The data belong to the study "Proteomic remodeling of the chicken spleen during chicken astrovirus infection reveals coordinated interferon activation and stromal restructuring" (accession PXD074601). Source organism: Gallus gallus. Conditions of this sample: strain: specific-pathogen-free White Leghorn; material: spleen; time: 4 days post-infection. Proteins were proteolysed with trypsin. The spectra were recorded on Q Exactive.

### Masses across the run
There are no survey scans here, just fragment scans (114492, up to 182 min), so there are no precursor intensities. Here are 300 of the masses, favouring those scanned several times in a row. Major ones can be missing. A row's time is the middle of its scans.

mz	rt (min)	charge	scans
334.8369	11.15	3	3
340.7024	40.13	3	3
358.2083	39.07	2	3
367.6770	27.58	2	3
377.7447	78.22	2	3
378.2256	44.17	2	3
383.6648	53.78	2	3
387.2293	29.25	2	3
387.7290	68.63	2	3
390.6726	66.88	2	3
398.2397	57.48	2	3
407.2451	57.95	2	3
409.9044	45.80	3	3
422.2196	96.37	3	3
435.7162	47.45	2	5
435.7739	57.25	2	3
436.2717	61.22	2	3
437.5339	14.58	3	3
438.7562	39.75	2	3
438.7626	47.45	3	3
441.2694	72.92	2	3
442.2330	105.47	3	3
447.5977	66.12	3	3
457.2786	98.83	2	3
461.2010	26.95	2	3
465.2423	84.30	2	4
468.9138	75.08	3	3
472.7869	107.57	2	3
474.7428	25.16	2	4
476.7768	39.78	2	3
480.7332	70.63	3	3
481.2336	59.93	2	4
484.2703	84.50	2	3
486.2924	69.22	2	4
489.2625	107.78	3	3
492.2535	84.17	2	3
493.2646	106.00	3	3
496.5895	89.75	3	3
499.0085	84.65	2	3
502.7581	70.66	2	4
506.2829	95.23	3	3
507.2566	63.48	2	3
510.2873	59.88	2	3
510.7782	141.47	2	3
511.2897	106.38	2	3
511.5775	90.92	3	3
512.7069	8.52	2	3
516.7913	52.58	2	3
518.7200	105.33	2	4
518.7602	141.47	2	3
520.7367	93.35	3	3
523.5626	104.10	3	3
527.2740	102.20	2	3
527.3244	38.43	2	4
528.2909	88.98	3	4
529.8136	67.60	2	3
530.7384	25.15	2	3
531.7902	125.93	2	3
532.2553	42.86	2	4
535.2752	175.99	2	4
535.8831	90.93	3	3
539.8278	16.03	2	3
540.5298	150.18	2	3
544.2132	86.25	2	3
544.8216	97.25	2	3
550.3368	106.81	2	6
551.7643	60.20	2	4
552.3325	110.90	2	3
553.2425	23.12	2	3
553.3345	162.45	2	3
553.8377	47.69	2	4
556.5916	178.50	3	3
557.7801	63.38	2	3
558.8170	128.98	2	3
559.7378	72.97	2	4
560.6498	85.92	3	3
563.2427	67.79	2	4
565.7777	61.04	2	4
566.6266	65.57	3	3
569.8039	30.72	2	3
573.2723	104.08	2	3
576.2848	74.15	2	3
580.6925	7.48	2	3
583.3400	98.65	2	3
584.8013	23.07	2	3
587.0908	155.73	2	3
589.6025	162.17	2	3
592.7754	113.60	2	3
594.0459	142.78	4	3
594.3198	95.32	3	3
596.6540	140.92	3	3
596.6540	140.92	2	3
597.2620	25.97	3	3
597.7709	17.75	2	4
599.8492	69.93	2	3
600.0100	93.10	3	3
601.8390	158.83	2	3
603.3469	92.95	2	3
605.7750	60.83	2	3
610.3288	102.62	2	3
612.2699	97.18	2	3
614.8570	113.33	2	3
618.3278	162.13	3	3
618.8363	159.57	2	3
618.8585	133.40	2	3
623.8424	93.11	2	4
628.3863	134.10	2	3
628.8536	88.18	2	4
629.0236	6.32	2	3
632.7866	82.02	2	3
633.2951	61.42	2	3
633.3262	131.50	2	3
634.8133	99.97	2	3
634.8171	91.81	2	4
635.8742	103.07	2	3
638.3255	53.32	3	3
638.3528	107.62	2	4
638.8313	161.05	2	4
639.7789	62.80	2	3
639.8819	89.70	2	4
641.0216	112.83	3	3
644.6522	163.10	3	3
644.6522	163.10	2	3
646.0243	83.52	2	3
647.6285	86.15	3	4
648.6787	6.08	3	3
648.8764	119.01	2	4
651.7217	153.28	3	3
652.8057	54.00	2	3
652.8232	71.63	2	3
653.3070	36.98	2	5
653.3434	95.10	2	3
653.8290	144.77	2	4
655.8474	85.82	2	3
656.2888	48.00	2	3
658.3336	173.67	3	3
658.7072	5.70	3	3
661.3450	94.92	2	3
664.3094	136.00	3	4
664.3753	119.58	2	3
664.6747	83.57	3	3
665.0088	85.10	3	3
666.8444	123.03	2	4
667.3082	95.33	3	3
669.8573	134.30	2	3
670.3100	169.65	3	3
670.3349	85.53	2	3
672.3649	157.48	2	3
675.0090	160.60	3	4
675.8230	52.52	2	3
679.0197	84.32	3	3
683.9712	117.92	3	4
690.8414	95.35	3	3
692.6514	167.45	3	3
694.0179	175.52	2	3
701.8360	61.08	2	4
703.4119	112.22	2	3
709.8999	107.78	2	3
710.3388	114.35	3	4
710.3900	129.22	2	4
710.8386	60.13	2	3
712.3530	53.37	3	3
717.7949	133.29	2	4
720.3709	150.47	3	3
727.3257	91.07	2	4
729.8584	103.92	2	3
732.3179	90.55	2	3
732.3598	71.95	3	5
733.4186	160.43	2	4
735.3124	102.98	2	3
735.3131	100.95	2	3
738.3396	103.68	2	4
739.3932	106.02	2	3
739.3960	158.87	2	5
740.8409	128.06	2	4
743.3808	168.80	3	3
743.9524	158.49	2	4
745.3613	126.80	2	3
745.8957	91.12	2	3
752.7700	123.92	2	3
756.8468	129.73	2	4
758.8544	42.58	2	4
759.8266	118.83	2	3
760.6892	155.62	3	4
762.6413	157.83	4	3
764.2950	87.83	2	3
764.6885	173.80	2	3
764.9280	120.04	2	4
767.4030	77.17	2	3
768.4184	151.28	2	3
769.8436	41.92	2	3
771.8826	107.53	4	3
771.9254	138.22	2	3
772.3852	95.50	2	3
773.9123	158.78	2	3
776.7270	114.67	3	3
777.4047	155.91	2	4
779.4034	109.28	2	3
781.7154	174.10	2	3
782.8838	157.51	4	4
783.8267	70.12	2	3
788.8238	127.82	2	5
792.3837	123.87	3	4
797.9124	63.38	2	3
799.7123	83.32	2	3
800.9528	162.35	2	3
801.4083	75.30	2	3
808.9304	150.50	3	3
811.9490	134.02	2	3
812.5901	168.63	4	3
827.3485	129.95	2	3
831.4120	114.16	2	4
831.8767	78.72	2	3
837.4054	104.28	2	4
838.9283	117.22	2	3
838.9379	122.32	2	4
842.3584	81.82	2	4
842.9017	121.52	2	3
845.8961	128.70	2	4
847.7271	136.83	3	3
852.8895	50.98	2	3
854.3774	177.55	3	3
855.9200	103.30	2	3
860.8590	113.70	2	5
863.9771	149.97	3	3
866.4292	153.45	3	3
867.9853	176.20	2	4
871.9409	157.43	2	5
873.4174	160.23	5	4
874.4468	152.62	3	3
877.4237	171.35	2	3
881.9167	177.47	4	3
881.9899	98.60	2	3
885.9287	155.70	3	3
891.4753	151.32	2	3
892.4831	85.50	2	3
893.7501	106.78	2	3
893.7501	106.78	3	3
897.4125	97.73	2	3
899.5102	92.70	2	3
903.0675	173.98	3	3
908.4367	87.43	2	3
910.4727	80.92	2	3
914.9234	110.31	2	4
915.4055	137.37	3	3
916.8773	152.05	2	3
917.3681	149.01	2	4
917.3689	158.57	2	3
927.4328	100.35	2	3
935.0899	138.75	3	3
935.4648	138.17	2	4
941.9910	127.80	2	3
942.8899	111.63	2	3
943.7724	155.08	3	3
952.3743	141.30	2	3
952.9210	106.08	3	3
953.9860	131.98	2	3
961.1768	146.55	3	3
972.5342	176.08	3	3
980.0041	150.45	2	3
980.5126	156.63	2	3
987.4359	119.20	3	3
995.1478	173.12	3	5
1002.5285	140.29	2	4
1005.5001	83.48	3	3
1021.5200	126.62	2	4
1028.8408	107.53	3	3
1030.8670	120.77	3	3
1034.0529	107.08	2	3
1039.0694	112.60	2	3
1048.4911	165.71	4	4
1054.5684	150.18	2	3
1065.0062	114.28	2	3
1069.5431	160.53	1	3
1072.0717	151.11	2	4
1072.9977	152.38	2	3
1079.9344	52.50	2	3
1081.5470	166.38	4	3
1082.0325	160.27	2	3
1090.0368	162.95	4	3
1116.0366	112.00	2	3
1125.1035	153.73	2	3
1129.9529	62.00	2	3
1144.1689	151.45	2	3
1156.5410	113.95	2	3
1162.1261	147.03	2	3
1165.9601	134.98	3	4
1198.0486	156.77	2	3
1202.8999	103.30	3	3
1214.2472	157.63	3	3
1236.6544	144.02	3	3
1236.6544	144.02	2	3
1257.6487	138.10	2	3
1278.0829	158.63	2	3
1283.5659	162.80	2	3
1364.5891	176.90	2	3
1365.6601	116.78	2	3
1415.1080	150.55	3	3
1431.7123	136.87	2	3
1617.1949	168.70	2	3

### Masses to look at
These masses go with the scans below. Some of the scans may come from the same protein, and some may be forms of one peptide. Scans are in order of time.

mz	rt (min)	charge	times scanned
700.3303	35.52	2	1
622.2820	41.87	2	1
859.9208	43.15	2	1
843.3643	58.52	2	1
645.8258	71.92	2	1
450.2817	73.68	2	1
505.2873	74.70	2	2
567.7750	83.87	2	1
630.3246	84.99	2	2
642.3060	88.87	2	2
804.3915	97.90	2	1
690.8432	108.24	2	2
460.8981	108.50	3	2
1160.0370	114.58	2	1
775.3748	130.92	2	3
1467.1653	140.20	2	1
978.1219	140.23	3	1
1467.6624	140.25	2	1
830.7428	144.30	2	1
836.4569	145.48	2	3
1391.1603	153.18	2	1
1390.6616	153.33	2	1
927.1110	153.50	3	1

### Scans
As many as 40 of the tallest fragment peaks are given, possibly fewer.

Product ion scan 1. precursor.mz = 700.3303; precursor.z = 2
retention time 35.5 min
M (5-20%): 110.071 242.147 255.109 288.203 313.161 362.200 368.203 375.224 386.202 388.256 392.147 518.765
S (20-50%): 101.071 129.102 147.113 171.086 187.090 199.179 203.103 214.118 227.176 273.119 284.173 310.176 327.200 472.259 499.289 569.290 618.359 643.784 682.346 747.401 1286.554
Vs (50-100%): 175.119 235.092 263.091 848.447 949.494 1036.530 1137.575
Peak assignments: 175.119 y1 +R, 618.359 y5, 747.401 y6 +E, 848.447 y7 +T, 949.494 y8 +T, 1036.530 y9 +S, 518.765 y9²⁺, 1137.575 y10 +T, 569.290 y10²⁺, 1286.554 y11 +C[+45.9877], 643.784 y11²⁺, 263.091 b2 +LC[+45.9877], 235.092 a2, 203.103 internal TT
Rank 1: LC[+45.9877]TSTTESEVKR
Confidence: 99%
Next best: -
Protein: Cytochrome b-c1 complex subunit 1, mitochondrial (UQCRC1, A0A8V1A3B4)

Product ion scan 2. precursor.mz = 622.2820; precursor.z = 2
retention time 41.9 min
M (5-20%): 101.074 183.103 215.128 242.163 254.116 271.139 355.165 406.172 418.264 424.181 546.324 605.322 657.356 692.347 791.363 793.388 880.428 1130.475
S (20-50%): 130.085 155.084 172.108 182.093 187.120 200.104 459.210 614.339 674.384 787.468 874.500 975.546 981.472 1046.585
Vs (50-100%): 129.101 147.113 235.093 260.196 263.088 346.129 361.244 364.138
Relative to scan 1, the neutral mass is about 156.10 Da lighter. Recurring here: that scan's b2. Moved by the same mass: scan 1's y7 to 692.347 (y6 here), y8 to 793.388 (y7 here), y9 to 880.428 (y8 here), y10 to 981.472 (y9 here), y11 to 1130.475 (y10 here).
Peak assignments: 147.113 y1 +K, 692.347 y6, 793.388 y7 +T, 880.428 y8 +S, 981.472 y9 +T, 1130.475 y10 +C[+45.9877], 263.088 b2 +LC[+45.9877], 364.138 b3 +T, 130.085 y1-NH3, 346.129 b3-H2O, 235.093 a2
Rank 1: LC[+45.9877]TSTTESEVK
Confidence: 99%
Next best: -
Protein: Cytochrome b-c1 complex subunit 1, mitochondrial (UQCRC1, A0A8V1A3B4)

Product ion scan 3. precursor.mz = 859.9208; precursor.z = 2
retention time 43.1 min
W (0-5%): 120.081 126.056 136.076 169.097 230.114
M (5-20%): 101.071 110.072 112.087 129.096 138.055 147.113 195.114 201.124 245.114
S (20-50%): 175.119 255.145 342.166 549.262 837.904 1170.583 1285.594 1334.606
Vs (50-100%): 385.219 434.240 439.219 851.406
Peak assignments: 175.119 y1 +R, 434.240 y4 +SAT, 549.262 y5 +D, 1334.606 y13, 385.219 b3 +RLD, 1170.583 b11, 1285.594 b12 +D, 851.406 precursor-NH3²⁺, 201.124 internal SL, 112.087 Imm-R-NH3
Rank 1: RLDNPGSLTTDDSATR
Confidence: 85%
Next best: -
Protein: Nuclear inhibitor of protein phosphatase 1 (PPP1R8, A0A8V0YFH7)

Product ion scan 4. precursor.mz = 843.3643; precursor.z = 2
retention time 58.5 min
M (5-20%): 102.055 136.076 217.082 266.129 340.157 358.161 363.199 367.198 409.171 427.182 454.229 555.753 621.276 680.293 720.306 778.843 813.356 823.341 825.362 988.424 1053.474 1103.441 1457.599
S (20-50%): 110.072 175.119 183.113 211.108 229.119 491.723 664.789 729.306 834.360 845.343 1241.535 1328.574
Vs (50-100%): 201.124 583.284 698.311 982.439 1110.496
Peak assignments: 175.119 y1 +R, 363.199 y3 +TS, 583.284 y5 +GY, 698.311 y6 +N[+0.9840], 982.439 y8 +HF, 491.723 y8²⁺, 1053.474 y9 +A, 1110.496 y10 +G, 555.753 y10²⁺, 1241.535 y11 +M, 621.276 y11²⁺, 1328.574 y12 +S, 664.789 y12²⁺, 1457.599 y13 +E, 729.306 y13²⁺, 778.843 y14²⁺ +V, 229.119 b2 +EV, 358.161 b3 +E, 988.424 b9, 1103.441 b10 +N[+0.9840], 720.306 y13-H2O²⁺, 211.108 b2-H2O, 427.182 b4-H2O, 823.341 b8-H2O, 102.055 a1, 201.124 a2, 834.360 precursor-H2O²⁺, 217.082 internal ES, 409.171 internal GYTS, 110.072 Imm-H, 136.076 Imm-Y
Rank 1: EVESMGAHFN[+0.9840]GYTSR
Confidence: 99%
Next best: -
Protein: Cytochrome b-c1 complex subunit 1, mitochondrial (UQCRC1, A0A8V1A3B4)

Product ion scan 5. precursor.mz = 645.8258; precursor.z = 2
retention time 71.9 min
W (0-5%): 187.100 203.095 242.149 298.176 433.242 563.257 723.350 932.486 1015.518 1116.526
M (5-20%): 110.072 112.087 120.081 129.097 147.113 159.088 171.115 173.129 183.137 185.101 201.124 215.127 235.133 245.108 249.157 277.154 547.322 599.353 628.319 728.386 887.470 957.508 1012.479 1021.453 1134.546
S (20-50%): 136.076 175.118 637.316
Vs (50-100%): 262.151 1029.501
Peak assignments: 175.118 y1 +R, 262.151 y2 +S, 563.257 y4 +WD, 1021.453 y8, 1134.546 y9 +I, 599.353 b5, 728.386 b6 +E, 1029.501 b8 +WD, 1116.526 b9 +S, 1012.479 b8-NH3, 637.316 precursor-NH3²⁺, 173.129 internal IS-CO, 201.124 internal IS, 112.087 Imm-R-NH3
Rank 1: RISLEEWDSR
Confidence: 99%
Next best: -
Protein: Cytochrome b-c1 complex subunit 1, mitochondrial (UQCRC1, A0A8V1A3B4)

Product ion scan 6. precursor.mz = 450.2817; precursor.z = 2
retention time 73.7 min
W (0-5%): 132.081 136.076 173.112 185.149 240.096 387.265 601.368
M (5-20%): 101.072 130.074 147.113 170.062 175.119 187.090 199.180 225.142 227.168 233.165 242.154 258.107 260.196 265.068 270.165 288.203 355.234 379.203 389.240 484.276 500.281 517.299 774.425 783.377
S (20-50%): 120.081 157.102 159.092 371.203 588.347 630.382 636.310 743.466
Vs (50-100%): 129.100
Peak assignments: 147.113 y1 +K, 260.196 y2 +L, 389.240 y3 +E, 517.299 y4 +Q, 630.382 y5 +L, 743.466 y6 +I, 129.100 a2, 355.234 internal ILQ, 484.276 internal ILQE, 101.072 Imm-Q
Rank 1: GVILQELK
Confidence: 99%
Next best: -
Protein: Cytochrome b-c1 complex subunit 1, mitochondrial (UQCRC1, A0A8V1A3B4)

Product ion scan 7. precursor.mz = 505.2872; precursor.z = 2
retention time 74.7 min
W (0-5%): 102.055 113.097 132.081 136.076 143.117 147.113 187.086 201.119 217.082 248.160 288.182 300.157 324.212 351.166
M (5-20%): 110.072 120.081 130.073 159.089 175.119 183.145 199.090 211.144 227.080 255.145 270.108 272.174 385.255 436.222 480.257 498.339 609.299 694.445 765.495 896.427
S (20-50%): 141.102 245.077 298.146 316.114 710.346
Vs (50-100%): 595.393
Peak assignments: 175.119 y1 +R, 272.174 y2 +P, 385.255 y3 +L, 498.339 y4 +I, 595.393 y5 +P, 765.495 y7 +AV, 245.077 b2 +ED, 316.114 b3 +A, 255.145 y2-NH3, 102.055 a1, 217.082 a2, 211.144 internal PI
Rank 1: EDAVPILPR
Confidence: 99%
Next best: -
Protein: Cytochrome b-c1 complex subunit 1, mitochondrial (UQCRC1, A0A8V1A3B4)

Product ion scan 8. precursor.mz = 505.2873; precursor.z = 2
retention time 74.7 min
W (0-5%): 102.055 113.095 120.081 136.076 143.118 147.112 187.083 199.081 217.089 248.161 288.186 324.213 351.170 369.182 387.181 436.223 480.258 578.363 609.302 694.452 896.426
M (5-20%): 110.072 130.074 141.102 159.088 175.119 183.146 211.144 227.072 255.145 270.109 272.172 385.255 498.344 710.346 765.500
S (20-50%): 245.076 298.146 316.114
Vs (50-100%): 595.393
The same precursor as scan 7 and at about the same time. The peaks in common include scan 7's b2, b3, y1, y2, y3, y4, y5 and y7.
Peak assignments: 175.119 y1 +R, 272.172 y2 +P, 385.255 y3 +L, 498.344 y4 +I, 595.393 y5 +P, 765.500 y7 +AV, 245.076 b2 +ED, 316.114 b3 +A, 255.145 y2-NH3, 578.363 y5-NH3, 102.055 a1, 211.144 internal PI
Rank 1: EDAVPILPR
Confidence: 99%
Next best: -
Protein: Cytochrome b-c1 complex subunit 1, mitochondrial (UQCRC1, A0A8V1A3B4)

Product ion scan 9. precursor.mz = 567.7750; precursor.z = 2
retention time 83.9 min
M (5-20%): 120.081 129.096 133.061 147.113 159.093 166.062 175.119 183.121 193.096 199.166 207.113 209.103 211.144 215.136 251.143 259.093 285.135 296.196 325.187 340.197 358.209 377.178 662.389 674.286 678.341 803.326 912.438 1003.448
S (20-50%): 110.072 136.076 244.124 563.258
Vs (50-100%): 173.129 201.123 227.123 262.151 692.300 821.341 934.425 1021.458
Relative to scan 5, this peptide measures about 156.10 Da lighter. Shared peaks include that scan's y1, y2, y4 and y8.
Peak assignments: 175.119 y1 +R, 262.151 y2 +S, 377.178 y3 +D, 563.258 y4 +W, 692.300 y5 +E, 821.341 y6 +E, 934.425 y7 +L, 1021.458 y8 +S, 201.123 b2 +IS, 674.286 y5-H2O, 803.326 y6-H2O, 1003.448 y8-H2O, 296.196 b3-H2O, 173.129 a2, 259.093 internal EE, 159.093 Imm-W
Rank 1: ISLEEWDSR
Confidence: 99%
Next best: -
Protein: Cytochrome b-c1 complex subunit 1, mitochondrial (UQCRC1, A0A8V1A3B4)

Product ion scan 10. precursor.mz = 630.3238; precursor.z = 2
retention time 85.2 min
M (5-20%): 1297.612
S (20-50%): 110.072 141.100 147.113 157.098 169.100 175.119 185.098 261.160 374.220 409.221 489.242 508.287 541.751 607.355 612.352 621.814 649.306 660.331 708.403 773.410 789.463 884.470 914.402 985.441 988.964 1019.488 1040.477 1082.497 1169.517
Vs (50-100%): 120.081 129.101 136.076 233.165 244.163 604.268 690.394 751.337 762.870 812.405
Peak assignments: no assignments
Rank 1: unidentified

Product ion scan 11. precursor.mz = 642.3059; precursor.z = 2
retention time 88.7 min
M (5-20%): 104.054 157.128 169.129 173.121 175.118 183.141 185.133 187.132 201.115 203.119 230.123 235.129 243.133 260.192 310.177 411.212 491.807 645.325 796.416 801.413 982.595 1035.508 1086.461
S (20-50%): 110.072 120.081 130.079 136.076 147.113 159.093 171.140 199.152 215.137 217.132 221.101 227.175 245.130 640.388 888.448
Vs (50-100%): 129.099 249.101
Peak assignments: 147.113 y1 +K, 310.177 y2 +Y, 645.325 y5 +SFT, 801.413 y7 +GV, 888.448 y8 +S, 1035.508 y9 +F, 249.101 b2 +[-17.0265]-QH, 221.101 a2, 110.072 Imm-H, 120.081 Imm-F, 136.076 Imm-Y
Rank 1: [-17.0265]-QHFSGVSFTYK
Confidence: 99%
Next best: -
Protein: Cytochrome b-c1 complex subunit 1, mitochondrial (UQCRC1, A0A8V1A3B4)

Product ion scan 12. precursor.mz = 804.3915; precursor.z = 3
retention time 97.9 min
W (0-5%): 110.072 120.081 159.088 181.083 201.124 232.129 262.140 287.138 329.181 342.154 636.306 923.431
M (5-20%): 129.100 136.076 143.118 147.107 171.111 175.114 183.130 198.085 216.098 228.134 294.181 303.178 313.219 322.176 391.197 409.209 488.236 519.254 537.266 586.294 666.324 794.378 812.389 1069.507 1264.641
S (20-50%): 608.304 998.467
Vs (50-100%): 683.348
Peak assignments: no assignments
Rank 1: unassigned

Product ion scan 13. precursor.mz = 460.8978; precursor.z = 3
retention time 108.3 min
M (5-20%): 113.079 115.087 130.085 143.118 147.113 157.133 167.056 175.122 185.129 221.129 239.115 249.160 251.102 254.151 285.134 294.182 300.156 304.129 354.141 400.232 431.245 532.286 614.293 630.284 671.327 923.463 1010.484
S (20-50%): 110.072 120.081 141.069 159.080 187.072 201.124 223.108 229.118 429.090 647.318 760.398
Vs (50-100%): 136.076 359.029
Peak assignments: 147.113 y1 +K, 294.182 y2 +F, 431.245 y3 +H, 532.286 y4 +T, 647.318 y5 +D, 760.398 y6 +I, 923.463 y7 +Y, 187.072 b2 +AD, 300.156 b3 +L, 130.085 y1-NH3, 630.284 y5-NH3, 157.133 internal LA-CO, 185.129 internal LA, 201.124 internal DL-CO, 223.108 internal SY-CO, 229.118 internal DL, 239.115 internal TH, 251.102 internal SY, 285.134 internal HF, 354.141 internal DTH, 110.072 Imm-H, 120.081 Imm-F, 136.076 Imm-Y
Rank 1: ADLASYIDTHFK
Confidence: 99%
Next best: -
Protein: Cytochrome b-c1 complex subunit 1, mitochondrial (UQCRC1, A0A8V1A3B4)

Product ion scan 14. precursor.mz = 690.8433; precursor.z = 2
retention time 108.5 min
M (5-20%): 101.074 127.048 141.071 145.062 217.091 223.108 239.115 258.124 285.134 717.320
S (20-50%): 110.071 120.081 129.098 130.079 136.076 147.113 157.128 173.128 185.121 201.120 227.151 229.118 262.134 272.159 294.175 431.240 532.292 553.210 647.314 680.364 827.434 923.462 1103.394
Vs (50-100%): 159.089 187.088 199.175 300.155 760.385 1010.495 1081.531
Same neutral mass as scan 13, at another charge and at about the same time. The peaks in common include scan 13's b3, y1, y3, y4, y5 and y7.
Peak assignments: 147.113 y1 +K, 431.240 y3 +HF, 532.292 y4 +T, 647.314 y5 +D, 923.462 y7 +YI, 1010.495 y8 +S, 1081.531 y9 +A, 300.155 b3 +ADL, 272.159 a3, 229.118 internal DL, 239.115 internal TH, 285.134 internal HF, 110.071 Imm-H, 120.081 Imm-F, 136.076 Imm-Y
Rank 1: ADLASYIDTHFK
Confidence: 99%
Next best: -
Protein: Cytochrome b-c1 complex subunit 1, mitochondrial (UQCRC1, A0A8V1A3B4)

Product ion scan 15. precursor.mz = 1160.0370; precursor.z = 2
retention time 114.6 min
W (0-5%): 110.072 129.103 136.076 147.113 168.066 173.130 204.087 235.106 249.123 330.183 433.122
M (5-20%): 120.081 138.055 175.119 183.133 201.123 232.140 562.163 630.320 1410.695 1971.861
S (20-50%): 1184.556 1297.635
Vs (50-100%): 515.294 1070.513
Peak assignments: 175.119 y1 +R, 232.140 y2 +G, 515.294 y5 +PSV, 630.320 y6 +D, 1070.513 y10, 1184.556 y11 +N, 1297.635 y12 +I, 1971.861 y18, 201.123 b2 +VT, 330.183 b3-H2O, 173.130 a2, 235.106 internal FS, 249.123 internal TF, 433.122 internal SDDD, 120.081 Imm-F
Rank 1: VTFSDDDEIINPEDVDPSVGR
Confidence: 99%
Next best: -
Protein: Nuclear inhibitor of protein phosphatase 1 (PPP1R8, A0A8V0YFH7)

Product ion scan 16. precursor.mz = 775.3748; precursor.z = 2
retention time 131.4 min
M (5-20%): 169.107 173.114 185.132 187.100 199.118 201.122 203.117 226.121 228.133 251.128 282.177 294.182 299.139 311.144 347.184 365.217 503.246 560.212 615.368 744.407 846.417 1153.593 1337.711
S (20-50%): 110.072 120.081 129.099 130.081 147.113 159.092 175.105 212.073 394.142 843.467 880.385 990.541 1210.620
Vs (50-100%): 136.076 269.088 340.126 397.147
Peak assignments: 147.113 y1 +K, 294.182 y2 +F, 365.217 y3 +A, 615.368 y5 +HL, 744.407 y6 +E, 843.467 y7 +V, 990.541 y8 +F, 1153.593 y9 +Y, 1210.620 y10 +G, 269.088 b3 +N[-17.0265]NG, 340.126 b4 +A, 397.147 b5 +G, 560.212 b6 +Y, 110.072 Imm-H, 120.081 Imm-F, 136.076 Imm-Y
Rank 1: N[-17.0265]NGAGYFVEHLAFK
Confidence: 35%
Next best: NN[-17.0265]GAGYFVEHLAFK (confidence 35%)
Protein: Cytochrome b-c1 complex subunit 1, mitochondrial (UQCRC1, A0A8V1A3B4), if the peptide is right

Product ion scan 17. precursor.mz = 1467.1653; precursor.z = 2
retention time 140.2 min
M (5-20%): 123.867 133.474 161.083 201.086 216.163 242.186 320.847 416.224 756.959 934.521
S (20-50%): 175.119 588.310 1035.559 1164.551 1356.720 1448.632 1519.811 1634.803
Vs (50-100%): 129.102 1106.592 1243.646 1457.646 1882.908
Peak assignments: 175.119 y1 +R, 934.521 y9, 1035.559 y10 +T, 1106.592 y11 +A, 1243.646 y12 +H, 1356.720 y13 +L, 1519.811 y14 +Y, 1634.803 y15 +D, 1882.908 y17 +TF, 1457.646 precursor-H2O²⁺
Rank 1: EMDNDMTNVTFDYLHATAFQGTALAR selected as M+1
Confidence: 85%
Next best: -
Protein: Cytochrome b-c1 complex subunit 1, mitochondrial (UQCRC1, A0A8V1A3B4)

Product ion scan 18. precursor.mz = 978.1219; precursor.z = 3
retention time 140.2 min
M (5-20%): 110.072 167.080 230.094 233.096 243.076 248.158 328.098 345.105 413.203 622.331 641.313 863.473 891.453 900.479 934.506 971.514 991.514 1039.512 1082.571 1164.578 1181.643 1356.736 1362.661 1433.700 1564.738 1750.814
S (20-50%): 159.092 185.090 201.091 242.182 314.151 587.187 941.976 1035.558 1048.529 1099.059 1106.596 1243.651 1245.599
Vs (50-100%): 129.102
Peak assignments: 863.473 y8, 934.506 y9 +A, 1035.558 y10 +T, 1106.596 y11 +A, 1243.651 y12 +H, 622.331 y12²⁺, 1356.736 y13 +L, 891.453 y16²⁺ +FDY, 941.976 y17²⁺ +T, 991.514 y18²⁺ +V, 1048.529 y19²⁺ +N, 1099.059 y20²⁺ +T, 1164.578 y21²⁺ +M, 243.076 b2-H2O, 233.096 a2, 345.105 internal DND, 110.072 Imm-H
Rank 1: EMDNDMTNVTFDYLHATAFQGTALAR
Confidence: 90%
Next best: -
Protein: Cytochrome b-c1 complex subunit 1, mitochondrial (UQCRC1, A0A8V1A3B4)

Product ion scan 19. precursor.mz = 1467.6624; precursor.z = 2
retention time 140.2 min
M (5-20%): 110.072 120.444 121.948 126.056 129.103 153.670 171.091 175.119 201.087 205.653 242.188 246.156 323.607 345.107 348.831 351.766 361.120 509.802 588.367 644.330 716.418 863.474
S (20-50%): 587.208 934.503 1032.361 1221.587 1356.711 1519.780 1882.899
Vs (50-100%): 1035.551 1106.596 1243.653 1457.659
Peak assignments: 175.119 y1 +R, 246.156 y2 +A, 863.474 y8, 934.503 y9 +A, 1035.551 y10 +T, 1106.596 y11 +A, 1243.653 y12 +H, 1457.659 precursor-H2O²⁺, 345.107 internal DND, 361.120 internal MDN, 110.072 Imm-H
Rank 1: EMDNDMTNVTFDYLHATAFQGTALAR selected as M+2
Confidence: 50%
Next best: EMDN[+0.9840]DMTNVTFDYLHATAFQGTALAR selected as M+1 (confidence 20%); EMDNDMTN[+0.9840]VTFDYLHATAFQGTALAR selected as M+1 (confidence 20%)
Protein: Cytochrome b-c1 complex subunit 1, mitochondrial (UQCRC1, A0A8V1A3B4)

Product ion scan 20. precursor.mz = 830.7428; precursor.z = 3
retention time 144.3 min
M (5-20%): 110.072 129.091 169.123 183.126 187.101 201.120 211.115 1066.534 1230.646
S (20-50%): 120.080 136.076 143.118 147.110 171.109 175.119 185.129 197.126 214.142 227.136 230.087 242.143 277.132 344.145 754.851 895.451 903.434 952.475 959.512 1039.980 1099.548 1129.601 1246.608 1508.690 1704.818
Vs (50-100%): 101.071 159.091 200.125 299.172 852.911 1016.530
Peak assignments: 175.119 y1 +R, 959.512 y8, 1016.530 y9 +G, 1129.601 y10 +I, 1230.646 y11 +T, 1508.690 y13 +C[+45.9877]E, 754.851 y13²⁺, 1704.818 y15 +PV, 852.911 y15²⁺, 903.434 y16²⁺ +T, 1039.980 y19²⁺ +DGT, 171.109 b2 +VA, 299.172 b3 +Q, 143.118 a2, 197.126 internal PV, 101.071 Imm-Q, 110.072 Imm-H, 136.076 Imm-Y
Rank 1: VAQLDGTTPVC[+45.9877]ETIGSHLLNYGR
Confidence: 99%
Next best: -
Protein: Cytochrome b-c1 complex subunit 1, mitochondrial (UQCRC1, A0A8V1A3B4)

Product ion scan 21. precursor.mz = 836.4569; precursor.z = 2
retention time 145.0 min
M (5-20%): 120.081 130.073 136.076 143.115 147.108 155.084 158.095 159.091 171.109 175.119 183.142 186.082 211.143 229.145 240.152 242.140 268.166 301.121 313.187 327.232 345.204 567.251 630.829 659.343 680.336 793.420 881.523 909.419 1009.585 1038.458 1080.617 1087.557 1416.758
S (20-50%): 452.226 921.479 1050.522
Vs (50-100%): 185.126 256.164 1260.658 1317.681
Peak assignments: 175.119 y1 +R, 452.226 y3 +YN, 567.251 y4 +D, 680.336 y5 +L, 793.420 y6 +L, 921.479 y7 +Q, 1050.522 y8 +E, 1260.658 y10 +PI, 630.829 y10²⁺, 1317.681 y11 +G, 659.343 y11²⁺, 1416.758 y12 +V, 185.126 b2 +LA, 256.164 b3 +A, 158.095 y1-NH3, 211.143 internal PI, 268.166 internal GPI, 136.076 Imm-Y
Rank 1: LAAVGPIEQLLDYNR
Confidence: 99%
Next best: -
Protein: Cytochrome b-c1 complex subunit 1, mitochondrial (UQCRC1, A0A8V1A3B4)

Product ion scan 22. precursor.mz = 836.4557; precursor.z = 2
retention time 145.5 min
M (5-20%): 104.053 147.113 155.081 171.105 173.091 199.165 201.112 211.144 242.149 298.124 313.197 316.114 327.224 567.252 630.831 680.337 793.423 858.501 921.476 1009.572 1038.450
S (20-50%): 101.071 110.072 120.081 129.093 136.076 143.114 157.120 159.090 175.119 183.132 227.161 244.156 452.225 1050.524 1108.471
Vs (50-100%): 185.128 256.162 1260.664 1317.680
Same precursor as scan 21. Shared peaks include scan 21's y4, y5, y6, y7, y8, y10, y10²⁺ and y11.
Peak assignments: 175.119 y1 +R, 452.225 y3 +YN, 567.252 y4 +D, 680.337 y5 +L, 793.423 y6 +L, 921.476 y7 +Q, 1050.524 y8 +E, 1260.664 y10 +PI, 630.831 y10²⁺, 1317.680 y11 +G, 185.128 b2 +LA, 256.162 b3 +A, 155.081 internal GP, 211.144 internal PI, 242.149 internal QL, 101.071 Imm-Q, 136.076 Imm-Y
Rank 1: LAAVGPIEQLLDYNR
Confidence: 99%
Next best: -
Protein: Cytochrome b-c1 complex subunit 1, mitochondrial (UQCRC1, A0A8V1A3B4)

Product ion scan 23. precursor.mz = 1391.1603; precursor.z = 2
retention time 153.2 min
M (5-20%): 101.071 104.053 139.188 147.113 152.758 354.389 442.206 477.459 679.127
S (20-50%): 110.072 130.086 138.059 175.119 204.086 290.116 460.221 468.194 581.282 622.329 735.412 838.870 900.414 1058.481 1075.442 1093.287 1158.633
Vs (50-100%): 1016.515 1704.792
Peak assignments: 175.119 y1 +R, 622.329 y5, 735.412 y6 +L, 1016.515 y9 +GSH, 290.116 b3 +SAM, 460.221 b5 +VA, 442.206 b5-H2O, 1058.481 b11-H2O, 104.053 Imm-M, 110.072 Imm-H
Rank 1: SAMVAQ[+0.9840]LDGTTPVC[+45.9877]ETIGSHLLNYGR selected as M+1
Confidence: 55%
Next best: SAMVAQLDGTTPVC[+45.9877]ETIGSHLLNYGR selected as M+2 (confidence 35%)
Protein: Cytochrome b-c1 complex subunit 1, mitochondrial (UQCRC1, A0A8V1A3B4)

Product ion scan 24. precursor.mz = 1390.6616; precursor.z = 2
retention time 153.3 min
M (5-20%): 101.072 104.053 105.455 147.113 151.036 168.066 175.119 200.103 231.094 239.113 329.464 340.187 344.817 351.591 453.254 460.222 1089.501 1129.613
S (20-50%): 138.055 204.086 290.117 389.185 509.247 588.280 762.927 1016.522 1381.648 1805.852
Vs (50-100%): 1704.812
Peak assignments: 175.119 y1 +R, 509.247 y4 +NYG, 1016.522 y9, 1129.613 y10 +I, 1704.812 y15, 1805.852 y16 +T, 290.117 b3 +SAM, 389.185 b4 +V, 460.222 b5 +A, 588.280 b6 +Q, 1381.648 precursor-NH3²⁺, 200.103 internal AQ, 101.072 Imm-Q, 104.053 Imm-M
Rank 1: SAMVAQLDGTTPVC[+45.9877]ETIGSHLLNYGR selected as M+1
Confidence: 90%
Next best: -
Protein: Cytochrome b-c1 complex subunit 1, mitochondrial (UQCRC1, A0A8V1A3B4)

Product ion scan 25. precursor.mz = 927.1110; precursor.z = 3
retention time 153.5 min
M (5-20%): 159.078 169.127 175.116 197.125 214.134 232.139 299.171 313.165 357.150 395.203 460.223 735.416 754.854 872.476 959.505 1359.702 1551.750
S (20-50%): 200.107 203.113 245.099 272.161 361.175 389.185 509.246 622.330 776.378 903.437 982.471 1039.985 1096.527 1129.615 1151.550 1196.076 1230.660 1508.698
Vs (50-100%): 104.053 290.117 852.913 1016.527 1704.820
Compared with scan 20, the neutral mass is about 289.10 Da heavier. The peaks in common include scan 20's y10, y11, y13, y13²⁺, y15, y15²⁺, y16²⁺ and y19²⁺. Moved by the same mass: that scan's b2 to 460.223 (b5 here).
Peak assignments: 232.139 y2 +GR, 395.203 y3 +Y, 509.246 y4 +N, 622.330 y5 +L, 735.416 y6 +L, 872.476 y7 +H, 959.505 y8 +S, 1016.527 y9 +G, 1129.615 y10 +I, 1230.660 y11 +T, 1359.702 y12 +E, 1508.698 y13 +C[+45.9877], 754.854 y13²⁺, 1704.820 y15 +PV, 852.913 y15²⁺, 903.437 y16²⁺ +T, 982.471 y18²⁺ +GT, 1039.985 y19²⁺ +D, 1096.527 y20²⁺ +L, 1196.076 y22²⁺ +AQ, 159.078 b2 +SA, 290.117 b3 +M, 389.185 b4 +V, 460.223 b5 +A, 1151.550 y21-H2O²⁺, 272.161 internal TIG, 299.171 internal VAQ, 104.053 Imm-M
Rank 1: SAMVAQLDGTTPVC[+45.9877]ETIGSHLLNYGR
Confidence: 99%
Next best: -
Protein: Cytochrome b-c1 complex subunit 1, mitochondrial (UQCRC1, A0A8V1A3B4)

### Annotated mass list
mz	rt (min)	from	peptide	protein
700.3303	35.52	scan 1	LC[+45.9877]TSTTESEVKR	UQCRC1
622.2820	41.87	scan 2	LC[+45.9877]TSTTESEVK	UQCRC1
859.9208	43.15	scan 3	RLDNPGSLTTDDSATR	PPP1R8
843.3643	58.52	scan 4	EVESMGAHFN[+0.9840]GYTSR	UQCRC1
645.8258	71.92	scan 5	RISLEEWDSR	UQCRC1
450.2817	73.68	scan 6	GVILQELK	UQCRC1
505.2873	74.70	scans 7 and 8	EDAVPILPR	UQCRC1
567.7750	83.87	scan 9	ISLEEWDSR	UQCRC1
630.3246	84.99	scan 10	unknown	-
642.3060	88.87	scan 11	[-17.0265]-QHFSGVSFTYK	UQCRC1
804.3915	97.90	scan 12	unknown	-
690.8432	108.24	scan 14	ADLASYIDTHFK	UQCRC1
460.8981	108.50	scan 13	ADLASYIDTHFK	UQCRC1
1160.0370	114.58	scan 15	VTFSDDDEIINPEDVDPSVGR	PPP1R8
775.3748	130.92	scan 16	N[-17.0265]NGAGYFVEHLAFK (only a guess)	UQCRC1, if the peptide is right
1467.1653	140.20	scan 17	EMDNDMTNVTFDYLHATAFQGTALAR selected as M+1	UQCRC1
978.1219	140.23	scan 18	EMDNDMTNVTFDYLHATAFQGTALAR	UQCRC1
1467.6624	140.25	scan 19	EMDNDMTNVTFDYLHATAFQGTALAR selected as M+2 (uncertain)	UQCRC1
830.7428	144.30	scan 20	VAQLDGTTPVC[+45.9877]ETIGSHLLNYGR	UQCRC1
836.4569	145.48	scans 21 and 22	LAAVGPIEQLLDYNR	UQCRC1
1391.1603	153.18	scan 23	SAMVAQ[+0.9840]LDGTTPVC[+45.9877]ETIGSHLLNYGR selected as M+1 (uncertain)	UQCRC1
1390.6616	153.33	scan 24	SAMVAQLDGTTPVC[+45.9877]ETIGSHLLNYGR selected as M+1	UQCRC1
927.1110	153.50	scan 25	SAMVAQLDGTTPVC[+45.9877]ETIGSHLLNYGR	UQCRC1

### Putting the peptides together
- Scans 1, 2, 4, 5, 6, 7, 8, 9, 11, 13, 14, 17, 18, 19, 20, 21, 22, 23, 24 and 25: 13 peptides of Cytochrome b-c1 complex subunit 1, mitochondrial (UQCRC1, A0A8V1A3B4). These scans cover residues 139-153, 193-226, 241-252, 275-294, 406-417, 424-459 and 483-497 of its 507 residues. Scan 16 may belong here too.
- Scans 3 and 15: 2 peptides of Nuclear inhibitor of protein phosphatase 1 (PPP1R8, A0A8V0YFH7). These scans cover residues 234-254 and 270-285 of its 384 residues.